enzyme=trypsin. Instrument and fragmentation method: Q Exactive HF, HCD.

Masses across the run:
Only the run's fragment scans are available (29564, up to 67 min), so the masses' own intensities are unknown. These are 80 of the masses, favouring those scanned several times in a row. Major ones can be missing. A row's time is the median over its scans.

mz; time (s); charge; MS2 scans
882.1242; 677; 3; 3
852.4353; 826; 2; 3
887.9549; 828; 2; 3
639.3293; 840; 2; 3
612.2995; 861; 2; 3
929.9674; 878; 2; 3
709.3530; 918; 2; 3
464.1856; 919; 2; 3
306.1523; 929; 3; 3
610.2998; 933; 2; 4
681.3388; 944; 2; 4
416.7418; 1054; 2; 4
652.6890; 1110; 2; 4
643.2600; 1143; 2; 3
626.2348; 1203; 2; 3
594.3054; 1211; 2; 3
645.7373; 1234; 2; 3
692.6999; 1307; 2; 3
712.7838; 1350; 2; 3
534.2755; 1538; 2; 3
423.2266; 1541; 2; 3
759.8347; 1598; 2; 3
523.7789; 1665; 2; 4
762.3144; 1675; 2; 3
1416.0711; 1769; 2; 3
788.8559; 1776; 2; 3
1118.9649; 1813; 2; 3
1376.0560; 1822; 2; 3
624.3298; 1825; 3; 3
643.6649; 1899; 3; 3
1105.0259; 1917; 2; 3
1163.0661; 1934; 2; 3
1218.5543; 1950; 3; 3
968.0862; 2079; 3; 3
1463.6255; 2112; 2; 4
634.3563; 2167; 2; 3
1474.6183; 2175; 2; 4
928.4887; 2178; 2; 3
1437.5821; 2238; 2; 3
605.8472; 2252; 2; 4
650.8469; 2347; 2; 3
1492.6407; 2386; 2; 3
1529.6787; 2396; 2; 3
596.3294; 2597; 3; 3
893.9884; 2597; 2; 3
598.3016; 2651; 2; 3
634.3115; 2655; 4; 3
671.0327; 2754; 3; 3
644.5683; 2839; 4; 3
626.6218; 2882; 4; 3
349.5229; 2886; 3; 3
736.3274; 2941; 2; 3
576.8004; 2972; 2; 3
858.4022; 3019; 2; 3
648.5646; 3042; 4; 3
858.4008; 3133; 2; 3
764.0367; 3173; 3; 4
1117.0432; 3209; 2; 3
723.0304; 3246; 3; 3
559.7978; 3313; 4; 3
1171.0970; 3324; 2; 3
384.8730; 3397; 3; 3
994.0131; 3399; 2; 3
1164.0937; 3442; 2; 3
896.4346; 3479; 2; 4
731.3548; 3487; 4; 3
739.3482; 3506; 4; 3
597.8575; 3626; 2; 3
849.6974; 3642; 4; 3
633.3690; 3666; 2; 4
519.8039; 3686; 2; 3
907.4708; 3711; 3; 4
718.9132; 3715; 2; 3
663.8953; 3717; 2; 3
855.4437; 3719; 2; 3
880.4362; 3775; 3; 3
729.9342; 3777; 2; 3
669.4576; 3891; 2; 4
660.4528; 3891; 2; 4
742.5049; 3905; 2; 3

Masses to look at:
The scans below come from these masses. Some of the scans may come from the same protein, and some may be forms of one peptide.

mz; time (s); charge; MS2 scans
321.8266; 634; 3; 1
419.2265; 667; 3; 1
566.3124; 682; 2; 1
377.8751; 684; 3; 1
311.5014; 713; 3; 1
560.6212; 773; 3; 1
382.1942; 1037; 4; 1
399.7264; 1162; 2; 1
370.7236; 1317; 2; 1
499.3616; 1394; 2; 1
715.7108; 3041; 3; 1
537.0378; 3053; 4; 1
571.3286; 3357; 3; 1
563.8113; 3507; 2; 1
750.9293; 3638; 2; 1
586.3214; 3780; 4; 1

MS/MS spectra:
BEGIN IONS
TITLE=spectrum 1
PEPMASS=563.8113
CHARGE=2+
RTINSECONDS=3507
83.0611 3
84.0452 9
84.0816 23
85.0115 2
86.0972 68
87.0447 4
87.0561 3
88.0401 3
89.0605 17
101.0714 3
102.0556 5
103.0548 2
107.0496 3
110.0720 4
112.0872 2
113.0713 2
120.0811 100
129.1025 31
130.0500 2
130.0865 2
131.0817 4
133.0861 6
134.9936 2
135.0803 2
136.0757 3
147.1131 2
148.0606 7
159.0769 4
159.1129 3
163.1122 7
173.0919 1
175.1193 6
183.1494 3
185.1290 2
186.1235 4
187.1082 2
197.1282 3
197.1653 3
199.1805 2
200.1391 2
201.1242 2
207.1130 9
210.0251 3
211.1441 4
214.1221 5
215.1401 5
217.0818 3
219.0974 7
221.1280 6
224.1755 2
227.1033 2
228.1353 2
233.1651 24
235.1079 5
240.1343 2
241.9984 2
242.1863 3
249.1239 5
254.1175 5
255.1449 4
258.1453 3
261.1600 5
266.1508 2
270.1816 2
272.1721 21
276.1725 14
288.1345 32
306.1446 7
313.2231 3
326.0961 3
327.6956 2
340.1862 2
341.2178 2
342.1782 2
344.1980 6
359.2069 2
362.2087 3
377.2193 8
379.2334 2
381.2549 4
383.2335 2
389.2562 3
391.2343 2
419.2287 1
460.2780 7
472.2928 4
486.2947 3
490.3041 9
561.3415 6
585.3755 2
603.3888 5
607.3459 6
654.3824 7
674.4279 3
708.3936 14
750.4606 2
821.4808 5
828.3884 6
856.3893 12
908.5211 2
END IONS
Putative peptide: ASFITFKLAE, confident, 99%
Peak assignments: 84.05 (immonium E-H2O), 84.08 (immonium K-NH3), 86.10 (immonium L/I), 102.06 (immonium E), 120.08 (immonium F), 130.05 (y1-H2O), 131.08 (a2), 148.06 (y1), 159.08 (b2), 219.10 (y2), 288.13 (b3-H2O), 306.14 (b3), 313.22 (internal-KLA), 344.20 (internal-FIT-H2O), 359.21 (internal-TFK-H2O), 362.21 (internal-FIT), 377.22 (internal-TFK), 389.26 (internal-FKL), 391.23 (a4), 419.23 (b4), 460.28 (y4), 490.30 (internal-ITFK), 607.35 (y5), 708.39 (y6), 821.48 (y7), 908.52 (b8)

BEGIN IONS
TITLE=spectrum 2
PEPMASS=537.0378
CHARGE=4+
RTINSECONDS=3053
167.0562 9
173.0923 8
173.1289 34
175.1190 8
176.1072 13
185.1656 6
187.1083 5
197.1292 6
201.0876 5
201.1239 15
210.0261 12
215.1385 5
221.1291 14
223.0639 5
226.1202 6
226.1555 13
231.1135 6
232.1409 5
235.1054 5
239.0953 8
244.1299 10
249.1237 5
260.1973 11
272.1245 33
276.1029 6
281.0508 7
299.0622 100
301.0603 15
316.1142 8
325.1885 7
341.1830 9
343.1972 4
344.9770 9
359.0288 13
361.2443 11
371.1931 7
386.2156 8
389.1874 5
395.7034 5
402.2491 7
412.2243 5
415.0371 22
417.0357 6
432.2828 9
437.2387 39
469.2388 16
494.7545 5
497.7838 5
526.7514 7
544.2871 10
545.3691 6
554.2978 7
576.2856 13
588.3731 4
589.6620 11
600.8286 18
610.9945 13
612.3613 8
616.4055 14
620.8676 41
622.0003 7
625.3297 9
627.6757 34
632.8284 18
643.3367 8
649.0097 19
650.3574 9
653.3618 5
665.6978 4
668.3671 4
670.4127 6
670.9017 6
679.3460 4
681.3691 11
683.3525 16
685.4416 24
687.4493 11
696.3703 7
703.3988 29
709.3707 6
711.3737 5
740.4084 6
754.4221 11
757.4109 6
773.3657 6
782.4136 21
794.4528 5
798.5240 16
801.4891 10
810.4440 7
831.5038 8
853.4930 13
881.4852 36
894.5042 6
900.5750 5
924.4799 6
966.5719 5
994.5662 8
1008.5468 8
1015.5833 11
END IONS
Putative peptide: SLNPRDVVIVDFGRTPM[Oxidation]GR, confident, 99%
Peak assignments: 173.13 (a2), 175.12 (y1), 201.12 (b2), 232.14 (y2), 325.19 (internal-LNP), 395.70 (y7^2+), 412.22 (b4), 437.24 (y8-CH4SO^2+), 469.24 (y8^2+), 494.75 (y9-CH4SO^2+), 497.78 (b9^2+), 526.75 (y9^2+), 544.29 (y10-CH4SO^2+), 576.29 (y10^2+), 589.66 (b16^3+), 600.83 (y11-CH4SO^2+), 610.99 (y16^3+), 632.83 (y11^2+), 649.01 (y17^3+), 683.35 (b6), 754.42 (a7), 782.41 (b7), 853.49 (a8), 881.49 (b8), 966.57 (a9), 994.57 (b9)

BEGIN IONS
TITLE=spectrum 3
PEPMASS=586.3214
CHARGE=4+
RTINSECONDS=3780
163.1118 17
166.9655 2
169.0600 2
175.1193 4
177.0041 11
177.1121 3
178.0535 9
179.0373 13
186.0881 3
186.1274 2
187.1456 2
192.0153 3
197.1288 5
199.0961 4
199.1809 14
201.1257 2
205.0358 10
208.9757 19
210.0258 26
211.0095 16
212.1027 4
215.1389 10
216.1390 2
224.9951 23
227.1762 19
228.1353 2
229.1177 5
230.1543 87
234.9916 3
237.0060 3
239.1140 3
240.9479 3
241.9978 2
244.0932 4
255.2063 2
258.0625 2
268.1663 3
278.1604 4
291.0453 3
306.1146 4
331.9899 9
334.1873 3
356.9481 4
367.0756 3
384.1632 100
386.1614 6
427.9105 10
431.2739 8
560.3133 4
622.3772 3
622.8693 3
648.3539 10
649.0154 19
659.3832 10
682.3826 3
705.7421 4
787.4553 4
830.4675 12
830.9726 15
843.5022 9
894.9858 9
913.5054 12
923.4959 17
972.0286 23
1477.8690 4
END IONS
Putative peptide: ITANPGESTLDRMIALVEGAKR, confident, 99%
Peak assignments: 175.12 (y1), 187.15 (a2), 197.13 (b2-H2O), 215.14 (b2), 216.14 (y4^2+), 268.17 (b3-H2O), 431.27 (y4), 560.31 (y5), 622.38 (y11^2+), 648.35 (y18^3+), 659.38 (y6), 830.47 (y15^2+), 830.97 (y15^2+ isotope), 843.50 (y8), 894.99 (y16^2+), 923.50 (y17^2+), 972.03 (y18^2+)

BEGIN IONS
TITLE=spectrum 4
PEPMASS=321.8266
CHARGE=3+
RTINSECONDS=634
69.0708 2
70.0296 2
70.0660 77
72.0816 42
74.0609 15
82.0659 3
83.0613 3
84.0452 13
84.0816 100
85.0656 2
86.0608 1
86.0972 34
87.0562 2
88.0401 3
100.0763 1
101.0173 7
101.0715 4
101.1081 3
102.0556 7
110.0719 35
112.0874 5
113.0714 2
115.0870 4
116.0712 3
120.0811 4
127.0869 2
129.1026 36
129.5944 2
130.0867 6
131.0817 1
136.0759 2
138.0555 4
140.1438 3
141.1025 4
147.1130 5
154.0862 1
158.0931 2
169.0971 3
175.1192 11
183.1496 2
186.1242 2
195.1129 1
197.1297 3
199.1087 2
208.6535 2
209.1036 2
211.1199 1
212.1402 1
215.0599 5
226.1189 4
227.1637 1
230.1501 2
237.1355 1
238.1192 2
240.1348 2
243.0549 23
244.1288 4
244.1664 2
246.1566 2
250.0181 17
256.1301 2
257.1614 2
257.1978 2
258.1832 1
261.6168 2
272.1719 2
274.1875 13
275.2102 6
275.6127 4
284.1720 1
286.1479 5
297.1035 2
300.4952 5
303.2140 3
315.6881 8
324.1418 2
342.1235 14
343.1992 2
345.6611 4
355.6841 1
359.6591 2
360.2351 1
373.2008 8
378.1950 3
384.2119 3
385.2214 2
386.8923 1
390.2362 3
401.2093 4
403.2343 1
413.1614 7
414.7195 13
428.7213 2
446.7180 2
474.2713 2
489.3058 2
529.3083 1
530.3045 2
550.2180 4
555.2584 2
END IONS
Putative peptide: AM[Oxidation]DRAEVR, probable, 90%
Peak assignments: 72.08 (immonium V), 84.05 (immonium E-H2O), 88.04 (immonium D), 102.06 (immonium E), 112.09 (immonium R-NH3), 158.09 (y1-NH3), 175.12 (y1), 257.16 (y2-NH3), 274.19 (y2), 300.50 (p-CH4SO^3+), 315.69 (y5^2+), 373.20 (y6^2+), 385.22 (y3-H2O), 403.23 (y3), 414.72 (y7-CH4SO^2+), 446.72 (y7^2+), 474.27 (y4)

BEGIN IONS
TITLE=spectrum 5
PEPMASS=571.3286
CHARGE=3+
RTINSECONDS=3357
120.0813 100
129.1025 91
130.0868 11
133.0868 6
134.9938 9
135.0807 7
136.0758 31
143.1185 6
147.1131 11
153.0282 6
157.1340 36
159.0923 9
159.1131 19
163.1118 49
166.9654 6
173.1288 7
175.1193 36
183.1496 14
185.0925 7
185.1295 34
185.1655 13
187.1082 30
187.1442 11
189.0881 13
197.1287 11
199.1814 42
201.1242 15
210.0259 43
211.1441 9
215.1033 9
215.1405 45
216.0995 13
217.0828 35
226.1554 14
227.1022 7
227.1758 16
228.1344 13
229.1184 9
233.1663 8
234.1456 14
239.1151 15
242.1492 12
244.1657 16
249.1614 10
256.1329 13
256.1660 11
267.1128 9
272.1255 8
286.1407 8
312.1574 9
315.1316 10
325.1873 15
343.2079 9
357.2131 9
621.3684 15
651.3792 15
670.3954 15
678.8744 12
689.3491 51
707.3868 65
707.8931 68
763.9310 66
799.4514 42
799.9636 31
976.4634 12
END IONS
Putative peptide: IAIGDVIARIPQETSK at M+1, confident, 99%
Peak assignments: 129.10 (y1-H2O), 130.09 (y1-NH3), 147.11 (y1), 157.13 (a2), 159.09 (y3-H2O^2+), 185.13 (b2), 234.15 (y2), 242.15 (internal-AIG), 272.13 (internal-GDV), 286.14 (internal-IGD), 621.37 (y11^2+), 678.87 (y12^2+), 689.35 (y6), 707.39 (y13^2+), 707.89 (y13^2+ isotope), 763.93 (y14^2+), 799.45 (y15^2+)

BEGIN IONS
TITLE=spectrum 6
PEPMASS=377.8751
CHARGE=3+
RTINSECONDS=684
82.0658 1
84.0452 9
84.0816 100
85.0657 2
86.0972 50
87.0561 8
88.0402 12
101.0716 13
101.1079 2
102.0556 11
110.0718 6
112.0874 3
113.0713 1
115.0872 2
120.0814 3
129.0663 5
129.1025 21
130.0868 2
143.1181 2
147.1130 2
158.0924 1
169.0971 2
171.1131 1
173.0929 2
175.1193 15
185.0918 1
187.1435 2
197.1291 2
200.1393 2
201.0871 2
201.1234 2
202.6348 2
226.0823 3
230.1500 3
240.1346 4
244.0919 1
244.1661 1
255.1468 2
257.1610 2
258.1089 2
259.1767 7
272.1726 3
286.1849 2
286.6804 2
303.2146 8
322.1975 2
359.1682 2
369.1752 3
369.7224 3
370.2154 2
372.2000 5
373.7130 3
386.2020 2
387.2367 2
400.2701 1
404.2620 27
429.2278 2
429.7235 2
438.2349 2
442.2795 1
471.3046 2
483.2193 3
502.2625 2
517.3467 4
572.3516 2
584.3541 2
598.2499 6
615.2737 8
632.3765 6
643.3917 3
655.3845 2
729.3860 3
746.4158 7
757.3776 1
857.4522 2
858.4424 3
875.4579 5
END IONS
Putative peptide: KGAENDLTKR, confident, 99%
Peak assignments: 84.05 (immonium E-H2O), 84.08 (immonium K-NH3), 86.10 (immonium L/I), 87.06 (immonium N), 88.04 (immonium D), 101.07 (internal-GA-CO), 101.11 (a1), 102.06 (immonium E), 112.09 (immonium R-NH3), 129.07 (internal-GA), 158.09 (y1-NH3), 169.10 (b2-NH3), 173.09 (internal-AE-CO), 175.12 (y1), 185.09 (b4-NH3^2+), 201.09 (internal-AE), 202.63 (y3^2+), 226.08 (internal-EN-H2O), 230.15 (internal-TK), 240.13 (b3-NH3), 244.09 (internal-EN), 257.16 (b3), 258.11 (internal-GAE), 259.18 (y4^2+), 286.18 (y2-NH3), 303.21 (y2), 369.18 (b4-NH3), 372.20 (p-NH3^3+), 373.71 (y6^2+), 386.20 (b4), 387.24 (y3-NH3), 404.26 (y3), 429.23 (y7-H2O^2+), 429.72 (y7-NH3^2+), 438.23 (y7^2+), 483.22 (b5-NH3), 502.26 (y9^2+), 517.35 (y4), 598.25 (b6-NH3), 615.27 (b6), 632.38 (y5), 729.39 (y6-NH3), 746.42 (y6), 857.45 (y7-H2O), 875.46 (y7)

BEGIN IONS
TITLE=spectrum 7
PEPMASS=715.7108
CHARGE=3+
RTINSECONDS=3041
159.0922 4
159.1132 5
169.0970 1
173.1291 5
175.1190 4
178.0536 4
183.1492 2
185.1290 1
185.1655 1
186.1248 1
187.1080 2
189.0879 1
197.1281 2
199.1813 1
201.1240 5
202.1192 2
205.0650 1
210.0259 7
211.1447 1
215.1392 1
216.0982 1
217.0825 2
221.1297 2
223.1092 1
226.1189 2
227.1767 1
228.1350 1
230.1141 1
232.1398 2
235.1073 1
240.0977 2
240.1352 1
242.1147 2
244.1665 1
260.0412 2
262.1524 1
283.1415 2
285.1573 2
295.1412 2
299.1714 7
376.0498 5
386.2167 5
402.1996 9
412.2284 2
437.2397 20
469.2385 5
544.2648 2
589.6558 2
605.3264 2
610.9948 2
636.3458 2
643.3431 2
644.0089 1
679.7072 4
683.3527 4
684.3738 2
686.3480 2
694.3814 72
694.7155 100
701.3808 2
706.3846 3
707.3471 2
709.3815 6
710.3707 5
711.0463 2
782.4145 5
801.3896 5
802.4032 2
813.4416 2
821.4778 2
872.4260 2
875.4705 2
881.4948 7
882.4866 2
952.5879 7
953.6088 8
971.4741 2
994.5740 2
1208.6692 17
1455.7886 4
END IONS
The same neutral mass as scan 2, in a different charge state and at about the same time. Shared peaks include scan 2's b6, b7, b8, b9, y1, y2, y8^2+ and y16^3+.
Putative peptide: SLNPRDVVIVDFGRTPM[Oxidation]GR, probable, 90%
Peak assignments: 173.13 (a2), 175.12 (y1), 201.12 (b2), 232.14 (y2), 412.23 (y4-CH4SO), 437.24 (y8-CH4SO^2+), 469.24 (y8^2+), 610.99 (y16^3+), 683.35 (b6), 694.38 (p-CH4SO^3+), 694.72 (p-CH4SO^3+ isotope), 782.41 (b7), 875.47 (b16-NH3^2+), 881.49 (b8), 994.57 (b9), 1208.67 (b11)

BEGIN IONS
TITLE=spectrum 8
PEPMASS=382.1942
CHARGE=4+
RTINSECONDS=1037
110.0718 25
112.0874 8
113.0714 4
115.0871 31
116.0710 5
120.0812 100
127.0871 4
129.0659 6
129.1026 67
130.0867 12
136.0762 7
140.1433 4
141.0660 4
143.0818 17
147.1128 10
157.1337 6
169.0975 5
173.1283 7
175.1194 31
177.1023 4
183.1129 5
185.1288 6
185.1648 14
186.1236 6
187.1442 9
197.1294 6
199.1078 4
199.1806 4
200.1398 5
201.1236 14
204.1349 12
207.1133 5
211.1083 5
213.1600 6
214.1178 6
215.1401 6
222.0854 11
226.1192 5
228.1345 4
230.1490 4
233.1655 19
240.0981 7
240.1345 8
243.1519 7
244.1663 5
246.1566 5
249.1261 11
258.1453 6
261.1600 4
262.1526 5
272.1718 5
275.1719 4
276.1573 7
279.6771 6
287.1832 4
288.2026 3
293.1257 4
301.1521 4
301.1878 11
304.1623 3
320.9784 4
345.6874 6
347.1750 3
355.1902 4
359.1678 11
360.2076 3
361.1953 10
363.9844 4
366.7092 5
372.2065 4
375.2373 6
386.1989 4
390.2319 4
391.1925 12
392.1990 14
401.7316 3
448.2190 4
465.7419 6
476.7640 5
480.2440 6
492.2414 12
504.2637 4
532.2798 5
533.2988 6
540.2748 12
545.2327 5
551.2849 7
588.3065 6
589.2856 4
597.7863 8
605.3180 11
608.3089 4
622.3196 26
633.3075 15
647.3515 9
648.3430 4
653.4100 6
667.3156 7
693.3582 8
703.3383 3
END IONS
Putative peptide: FLADSRDTKTSER, confident, 99%
Peak assignments: 112.09 (immonium R-NH3), 120.08 (immonium F), 175.12 (y1), 233.17 (a2), 243.15 (b2-H2O), 261.16 (b2), 304.16 (y2), 345.69 (b6^2+), 359.17 (internal-DSR), 361.20 (y6^2+), 391.19 (y3), 492.24 (y4), 540.27 (y9^2+), 597.79 (y10^2+), 633.31 (y11^2+), 667.32 (b12-H2O^2+)

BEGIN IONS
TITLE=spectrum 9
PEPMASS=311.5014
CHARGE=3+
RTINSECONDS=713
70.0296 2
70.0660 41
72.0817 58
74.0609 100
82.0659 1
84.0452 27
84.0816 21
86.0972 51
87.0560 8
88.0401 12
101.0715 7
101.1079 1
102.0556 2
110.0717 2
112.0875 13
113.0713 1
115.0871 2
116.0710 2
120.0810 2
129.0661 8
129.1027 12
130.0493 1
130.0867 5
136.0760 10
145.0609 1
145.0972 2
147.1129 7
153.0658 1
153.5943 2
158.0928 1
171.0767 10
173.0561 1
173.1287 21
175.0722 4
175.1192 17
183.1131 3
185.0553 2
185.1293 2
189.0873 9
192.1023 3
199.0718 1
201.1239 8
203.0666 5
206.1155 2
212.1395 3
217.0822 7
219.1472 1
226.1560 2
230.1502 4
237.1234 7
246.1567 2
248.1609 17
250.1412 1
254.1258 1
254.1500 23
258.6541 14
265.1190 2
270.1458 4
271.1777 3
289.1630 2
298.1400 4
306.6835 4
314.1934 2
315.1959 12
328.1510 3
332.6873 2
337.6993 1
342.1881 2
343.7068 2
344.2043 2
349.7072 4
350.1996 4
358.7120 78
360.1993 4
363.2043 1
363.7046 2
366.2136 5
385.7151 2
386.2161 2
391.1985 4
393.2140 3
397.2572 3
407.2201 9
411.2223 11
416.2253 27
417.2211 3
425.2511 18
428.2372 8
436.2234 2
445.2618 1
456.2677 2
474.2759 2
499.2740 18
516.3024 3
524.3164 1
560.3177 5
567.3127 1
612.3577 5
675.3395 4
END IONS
Putative peptide: TDSLANRR, confident, 99%
Peak assignments: 74.06 (a1), 86.10 (immonium L/I), 87.06 (immonium N), 88.04 (immonium D), 112.09 (immonium R-NH3), 158.09 (y1-NH3), 173.13 (internal-SL-CO), 175.07 (internal-DS-CO), 175.12 (y1), 183.11 (internal-SL-H2O), 185.06 (internal-DS-H2O), 185.13 (internal-LA), 189.09 (a2), 199.07 (b2-H2O), 201.12 (internal-SL), 203.07 (internal-DS), 217.08 (b2), 250.14 (y4-NH3^2+), 258.65 (y4^2+), 306.68 (y5-NH3^2+), 314.19 (y2-NH3), 315.20 (y5^2+), 342.19 (internal-ANR), 349.71 (y6-H2O^2+), 350.20 (y6-NH3^2+), 358.71 (y6^2+), 407.22 (y7-H2O^2+), 416.23 (y7^2+), 428.24 (y3-NH3), 445.26 (y3), 499.27 (y4-NH3), 516.30 (y4), 612.36 (y5-NH3)

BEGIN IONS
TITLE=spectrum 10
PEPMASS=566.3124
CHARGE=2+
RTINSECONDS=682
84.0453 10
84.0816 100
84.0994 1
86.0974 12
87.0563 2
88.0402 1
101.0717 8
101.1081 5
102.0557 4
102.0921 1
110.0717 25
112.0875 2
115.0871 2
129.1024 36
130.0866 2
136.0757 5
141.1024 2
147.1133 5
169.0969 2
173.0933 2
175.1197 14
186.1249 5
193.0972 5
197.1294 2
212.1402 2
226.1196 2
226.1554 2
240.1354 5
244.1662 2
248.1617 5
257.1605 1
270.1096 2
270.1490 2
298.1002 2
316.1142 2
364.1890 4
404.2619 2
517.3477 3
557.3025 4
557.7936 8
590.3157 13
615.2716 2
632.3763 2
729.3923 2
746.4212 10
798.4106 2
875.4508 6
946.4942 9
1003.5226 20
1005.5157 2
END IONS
Same neutral mass as scan 6, at another charge and at about the same time. Recurring here: that scan's b3, b6, y1, y3, y4, y5, y6 and y7.
Putative peptide: KGAENDLTKR, confident, 99%
Peak assignments: 84.05 (immonium E-H2O), 84.08 (immonium K-NH3), 86.10 (immonium L/I), 87.06 (immonium N), 88.04 (immonium D), 101.11 (a1), 102.06 (immonium E), 112.09 (immonium R-NH3), 169.10 (b2-NH3), 175.12 (y1), 186.12 (b2), 240.14 (b3-NH3), 257.16 (b3), 404.26 (y3), 517.35 (y4), 557.30 (p-H2O^2+), 557.79 (p-NH3^2+), 615.27 (b6), 632.38 (y5), 729.39 (y6-NH3), 746.42 (y6), 875.45 (y7), 946.49 (y8), 1003.52 (y9)

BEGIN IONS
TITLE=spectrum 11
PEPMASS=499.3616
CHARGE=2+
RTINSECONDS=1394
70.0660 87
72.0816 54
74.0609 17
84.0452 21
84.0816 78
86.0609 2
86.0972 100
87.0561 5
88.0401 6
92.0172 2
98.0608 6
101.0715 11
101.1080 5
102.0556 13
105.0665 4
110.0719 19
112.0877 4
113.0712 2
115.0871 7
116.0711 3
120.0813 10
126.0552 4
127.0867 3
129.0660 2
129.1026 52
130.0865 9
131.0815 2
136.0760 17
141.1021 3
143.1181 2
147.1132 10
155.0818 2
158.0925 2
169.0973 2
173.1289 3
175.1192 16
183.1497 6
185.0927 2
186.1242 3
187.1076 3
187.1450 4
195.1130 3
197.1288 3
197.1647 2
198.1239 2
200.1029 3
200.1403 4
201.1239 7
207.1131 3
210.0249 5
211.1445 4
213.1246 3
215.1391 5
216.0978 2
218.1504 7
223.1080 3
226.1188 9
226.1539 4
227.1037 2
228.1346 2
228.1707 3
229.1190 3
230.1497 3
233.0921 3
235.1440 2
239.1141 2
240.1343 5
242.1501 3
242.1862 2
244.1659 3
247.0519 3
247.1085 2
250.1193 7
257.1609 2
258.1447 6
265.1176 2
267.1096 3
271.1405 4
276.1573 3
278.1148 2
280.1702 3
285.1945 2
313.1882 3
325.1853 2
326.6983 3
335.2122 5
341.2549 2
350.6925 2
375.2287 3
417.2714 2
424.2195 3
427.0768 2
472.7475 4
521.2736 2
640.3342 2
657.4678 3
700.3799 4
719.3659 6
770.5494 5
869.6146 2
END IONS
Putative peptide: KVIKLVVAK, confident, 98%
Peak assignments: 72.08 (immonium V), 84.08 (immonium K-NH3), 86.10 (immonium L/I), 101.11 (a1), 129.10 (y1-H2O), 130.09 (y1-NH3), 147.11 (y1), 200.14 (y2-H2O), 201.12 (y2-NH3), 211.14 (b2-NH3), 218.15 (y2), 228.17 (b2), 341.25 (b3), 657.47 (y6), 770.55 (y7), 869.61 (y8)

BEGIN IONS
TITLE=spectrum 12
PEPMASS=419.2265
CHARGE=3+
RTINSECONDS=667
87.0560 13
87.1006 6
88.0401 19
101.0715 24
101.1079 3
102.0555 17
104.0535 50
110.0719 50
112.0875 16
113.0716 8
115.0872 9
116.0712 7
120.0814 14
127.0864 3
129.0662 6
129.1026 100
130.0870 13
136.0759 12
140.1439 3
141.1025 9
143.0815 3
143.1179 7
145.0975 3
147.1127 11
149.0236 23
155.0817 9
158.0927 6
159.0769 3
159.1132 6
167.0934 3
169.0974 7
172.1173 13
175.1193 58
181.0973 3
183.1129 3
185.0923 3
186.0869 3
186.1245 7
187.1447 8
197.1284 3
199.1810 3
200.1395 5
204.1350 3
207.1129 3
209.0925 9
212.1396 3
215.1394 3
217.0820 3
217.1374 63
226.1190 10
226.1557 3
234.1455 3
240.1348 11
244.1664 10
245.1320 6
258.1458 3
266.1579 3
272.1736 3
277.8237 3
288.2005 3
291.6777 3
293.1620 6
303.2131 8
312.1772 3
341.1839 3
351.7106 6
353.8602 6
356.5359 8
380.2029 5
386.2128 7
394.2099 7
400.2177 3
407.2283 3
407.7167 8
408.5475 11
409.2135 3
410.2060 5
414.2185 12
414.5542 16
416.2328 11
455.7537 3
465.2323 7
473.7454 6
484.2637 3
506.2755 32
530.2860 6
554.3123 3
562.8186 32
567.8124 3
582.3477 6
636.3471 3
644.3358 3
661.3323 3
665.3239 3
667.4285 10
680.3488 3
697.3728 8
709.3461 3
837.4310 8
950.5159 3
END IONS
Putative peptide: MLTGRDAAHKR, confident, 99%
Peak assignments: 88.04 (immonium D), 101.11 (immonium K), 104.05 (immonium M), 110.07 (immonium H), 112.09 (immonium R-NH3), 158.09 (y1-NH3), 175.12 (y1), 217.14 (a2), 245.13 (b2), 291.68 (y5^2+), 303.21 (y2), 455.75 (y8^2+), 506.28 (y9^2+), 562.82 (y10^2+), 582.35 (y5), 680.35 (y6-NH3), 697.37 (y6)

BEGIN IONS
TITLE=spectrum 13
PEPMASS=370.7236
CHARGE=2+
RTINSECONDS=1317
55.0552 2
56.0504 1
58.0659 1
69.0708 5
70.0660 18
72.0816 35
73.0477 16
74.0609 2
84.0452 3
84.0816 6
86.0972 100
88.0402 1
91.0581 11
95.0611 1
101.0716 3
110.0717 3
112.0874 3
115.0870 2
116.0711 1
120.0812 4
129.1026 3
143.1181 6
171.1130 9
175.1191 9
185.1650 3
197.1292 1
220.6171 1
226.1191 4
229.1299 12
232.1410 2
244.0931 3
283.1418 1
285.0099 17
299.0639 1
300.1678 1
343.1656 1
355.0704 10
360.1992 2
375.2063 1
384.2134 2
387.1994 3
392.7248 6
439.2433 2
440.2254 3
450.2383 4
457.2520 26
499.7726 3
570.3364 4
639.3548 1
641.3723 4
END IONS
Putative peptide: VAIPQGR, confident, 99%
Peak assignments: 70.07 (immonium P), 72.08 (immonium V), 84.05 (immonium Q-NH3), 86.10 (immonium L/I), 101.07 (immonium Q), 112.09 (immonium R-NH3), 143.12 (a2), 171.11 (b2), 175.12 (y1), 220.62 (y4-NH3^2+), 226.12 (internal-PQ), 229.13 (y4^2+), 232.14 (y2), 283.14 (internal-PQG), 360.20 (y3), 439.24 (y4-H2O), 440.23 (y4-NH3), 457.25 (y4), 570.34 (y5), 641.37 (y6)

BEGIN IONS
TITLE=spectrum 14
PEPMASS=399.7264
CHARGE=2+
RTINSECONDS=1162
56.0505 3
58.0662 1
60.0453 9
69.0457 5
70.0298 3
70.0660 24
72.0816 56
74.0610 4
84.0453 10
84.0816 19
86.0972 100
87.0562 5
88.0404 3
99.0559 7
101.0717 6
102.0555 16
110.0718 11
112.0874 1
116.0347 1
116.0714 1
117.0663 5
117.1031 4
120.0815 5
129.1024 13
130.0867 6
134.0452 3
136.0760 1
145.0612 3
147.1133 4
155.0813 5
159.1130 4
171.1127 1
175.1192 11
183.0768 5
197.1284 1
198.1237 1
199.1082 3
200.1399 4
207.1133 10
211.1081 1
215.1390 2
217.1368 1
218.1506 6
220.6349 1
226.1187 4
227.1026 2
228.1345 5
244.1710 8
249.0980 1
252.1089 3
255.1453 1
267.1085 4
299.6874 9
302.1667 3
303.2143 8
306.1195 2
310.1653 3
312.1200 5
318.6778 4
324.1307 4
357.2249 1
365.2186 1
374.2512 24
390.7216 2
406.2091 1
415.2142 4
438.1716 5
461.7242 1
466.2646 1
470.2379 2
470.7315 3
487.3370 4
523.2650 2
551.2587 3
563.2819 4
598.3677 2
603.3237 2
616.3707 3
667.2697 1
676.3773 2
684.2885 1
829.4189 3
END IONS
Putative peptide: [Gln->pyro-Glu]-QAELAKR, confident, 98%
Peak assignments: 84.05 (a1), 84.08 (immonium K-NH3), 86.10 (immonium L/I), 101.07 (immonium Q), 102.06 (immonium E), 112.09 (immonium R-NH3), 155.08 (a2), 175.12 (y1), 183.08 (b2), 244.17 (y4^2+), 299.69 (y5-H2O^2+), 303.21 (y2), 312.12 (b3), 357.22 (y3-NH3), 374.25 (y3), 390.72 (p-H2O^2+), 487.34 (y4), 598.37 (y5-H2O)

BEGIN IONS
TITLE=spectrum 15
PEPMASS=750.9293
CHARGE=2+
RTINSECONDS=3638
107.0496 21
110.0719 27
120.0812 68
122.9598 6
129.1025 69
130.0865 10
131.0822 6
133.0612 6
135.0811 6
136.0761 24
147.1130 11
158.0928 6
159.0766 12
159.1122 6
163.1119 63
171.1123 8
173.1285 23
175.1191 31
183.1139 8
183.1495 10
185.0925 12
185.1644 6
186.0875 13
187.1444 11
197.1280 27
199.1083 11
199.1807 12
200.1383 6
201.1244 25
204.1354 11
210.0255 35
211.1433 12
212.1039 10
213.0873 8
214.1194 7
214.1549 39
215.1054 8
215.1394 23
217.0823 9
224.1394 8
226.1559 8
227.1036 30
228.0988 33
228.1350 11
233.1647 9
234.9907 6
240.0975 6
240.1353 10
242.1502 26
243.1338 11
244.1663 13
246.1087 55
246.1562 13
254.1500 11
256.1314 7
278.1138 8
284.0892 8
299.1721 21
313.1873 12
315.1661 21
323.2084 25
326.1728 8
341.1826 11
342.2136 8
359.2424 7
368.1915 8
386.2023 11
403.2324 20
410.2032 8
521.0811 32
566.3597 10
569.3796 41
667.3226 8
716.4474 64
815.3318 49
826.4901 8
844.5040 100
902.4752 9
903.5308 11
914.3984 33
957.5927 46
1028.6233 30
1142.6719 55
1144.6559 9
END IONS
Putative peptide: SASINALQFPILAR, confident, 99%
Peak assignments: 120.08 (immonium F), 131.08 (a2), 158.09 (y1-NH3), 159.08 (b2), 175.12 (y1), 228.10 (b3-H2O), 246.11 (b3), 246.16 (y2), 299.17 (internal-INA), 313.19 (internal-ALQ), 315.17 (internal-SIN), 341.18 (b4-H2O), 342.21 (y3-NH3), 359.24 (y3), 386.20 (internal-ASIN), 569.38 (y5), 716.45 (y6), 844.50 (y7), 957.59 (y8), 1028.62 (y9), 1142.67 (y10)

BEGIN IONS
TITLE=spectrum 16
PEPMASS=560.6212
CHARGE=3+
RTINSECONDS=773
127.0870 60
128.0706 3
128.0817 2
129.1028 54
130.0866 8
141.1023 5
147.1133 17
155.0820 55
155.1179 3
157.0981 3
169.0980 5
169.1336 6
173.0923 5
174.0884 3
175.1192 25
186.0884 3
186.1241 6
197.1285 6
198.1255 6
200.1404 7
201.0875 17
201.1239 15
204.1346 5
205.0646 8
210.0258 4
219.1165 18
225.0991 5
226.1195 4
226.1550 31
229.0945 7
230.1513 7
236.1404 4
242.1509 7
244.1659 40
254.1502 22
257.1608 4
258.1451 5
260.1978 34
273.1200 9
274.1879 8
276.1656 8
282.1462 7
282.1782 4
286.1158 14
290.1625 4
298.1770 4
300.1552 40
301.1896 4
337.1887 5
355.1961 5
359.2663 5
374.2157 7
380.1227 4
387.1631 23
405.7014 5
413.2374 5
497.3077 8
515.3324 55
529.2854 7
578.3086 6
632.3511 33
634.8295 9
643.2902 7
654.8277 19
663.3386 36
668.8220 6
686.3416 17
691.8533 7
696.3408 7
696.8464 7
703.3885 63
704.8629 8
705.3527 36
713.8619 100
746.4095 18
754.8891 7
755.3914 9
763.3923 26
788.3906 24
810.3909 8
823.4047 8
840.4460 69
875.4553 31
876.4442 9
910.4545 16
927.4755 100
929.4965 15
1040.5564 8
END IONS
Putative peptide: GPVTGNNISHANNKTR, confident, 99%
Peak assignments: 127.09 (a2), 155.08 (b2), 169.13 (internal-PV-CO), 175.12 (y1), 186.09 (internal-AN), 197.13 (internal-PV), 201.12 (internal-VT), 225.10 (internal-SH), 226.16 (a3), 229.09 (internal-NN), 230.15 (internal-KT), 236.14 (b3-H2O), 254.15 (b3), 258.15 (internal-VTG), 273.12 (internal-TGN), 276.17 (y2), 286.12 (internal-GNN), 298.18 (internal-PVT), 337.19 (b4-H2O), 355.20 (b4), 387.16 (internal-TGNN), 632.35 (y5), 634.83 (y11^2+), 654.83 (y12-NH3^2+), 663.34 (y12^2+), 703.39 (y6), 704.86 (y13-H2O^2+), 705.35 (y13-NH3^2+), 713.86 (y13^2+), 754.89 (y14-NH3^2+), 755.39 (y14-NH3^2+ isotope), 763.39 (y14^2+), 823.40 (b9-NH3), 840.45 (y7), 910.45 (y8-NH3), 927.48 (y8), 1040.56 (y9)

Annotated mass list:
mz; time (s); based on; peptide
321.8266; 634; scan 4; AM[Oxidation]DRAEVR
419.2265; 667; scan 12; MLTGRDAAHKR
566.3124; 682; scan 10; KGAENDLTKR
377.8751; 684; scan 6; KGAENDLTKR
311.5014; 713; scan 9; TDSLANRR
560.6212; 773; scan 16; GPVTGNNISHANNKTR
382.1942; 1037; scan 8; FLADSRDTKTSER
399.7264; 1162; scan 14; [Gln->pyro-Glu]-QAELAKR
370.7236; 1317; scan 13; VAIPQGR
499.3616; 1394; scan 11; KVIKLVVAK
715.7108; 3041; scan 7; SLNPRDVVIVDFGRTPM[Oxidation]GR
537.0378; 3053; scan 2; SLNPRDVVIVDFGRTPM[Oxidation]GR
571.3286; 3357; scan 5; IAIGDVIARIPQETSK at M+1
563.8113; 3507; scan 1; ASFITFKLAE
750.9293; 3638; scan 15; SASINALQFPILAR
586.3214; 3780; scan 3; ITANPGESTLDRMIALVEGAKR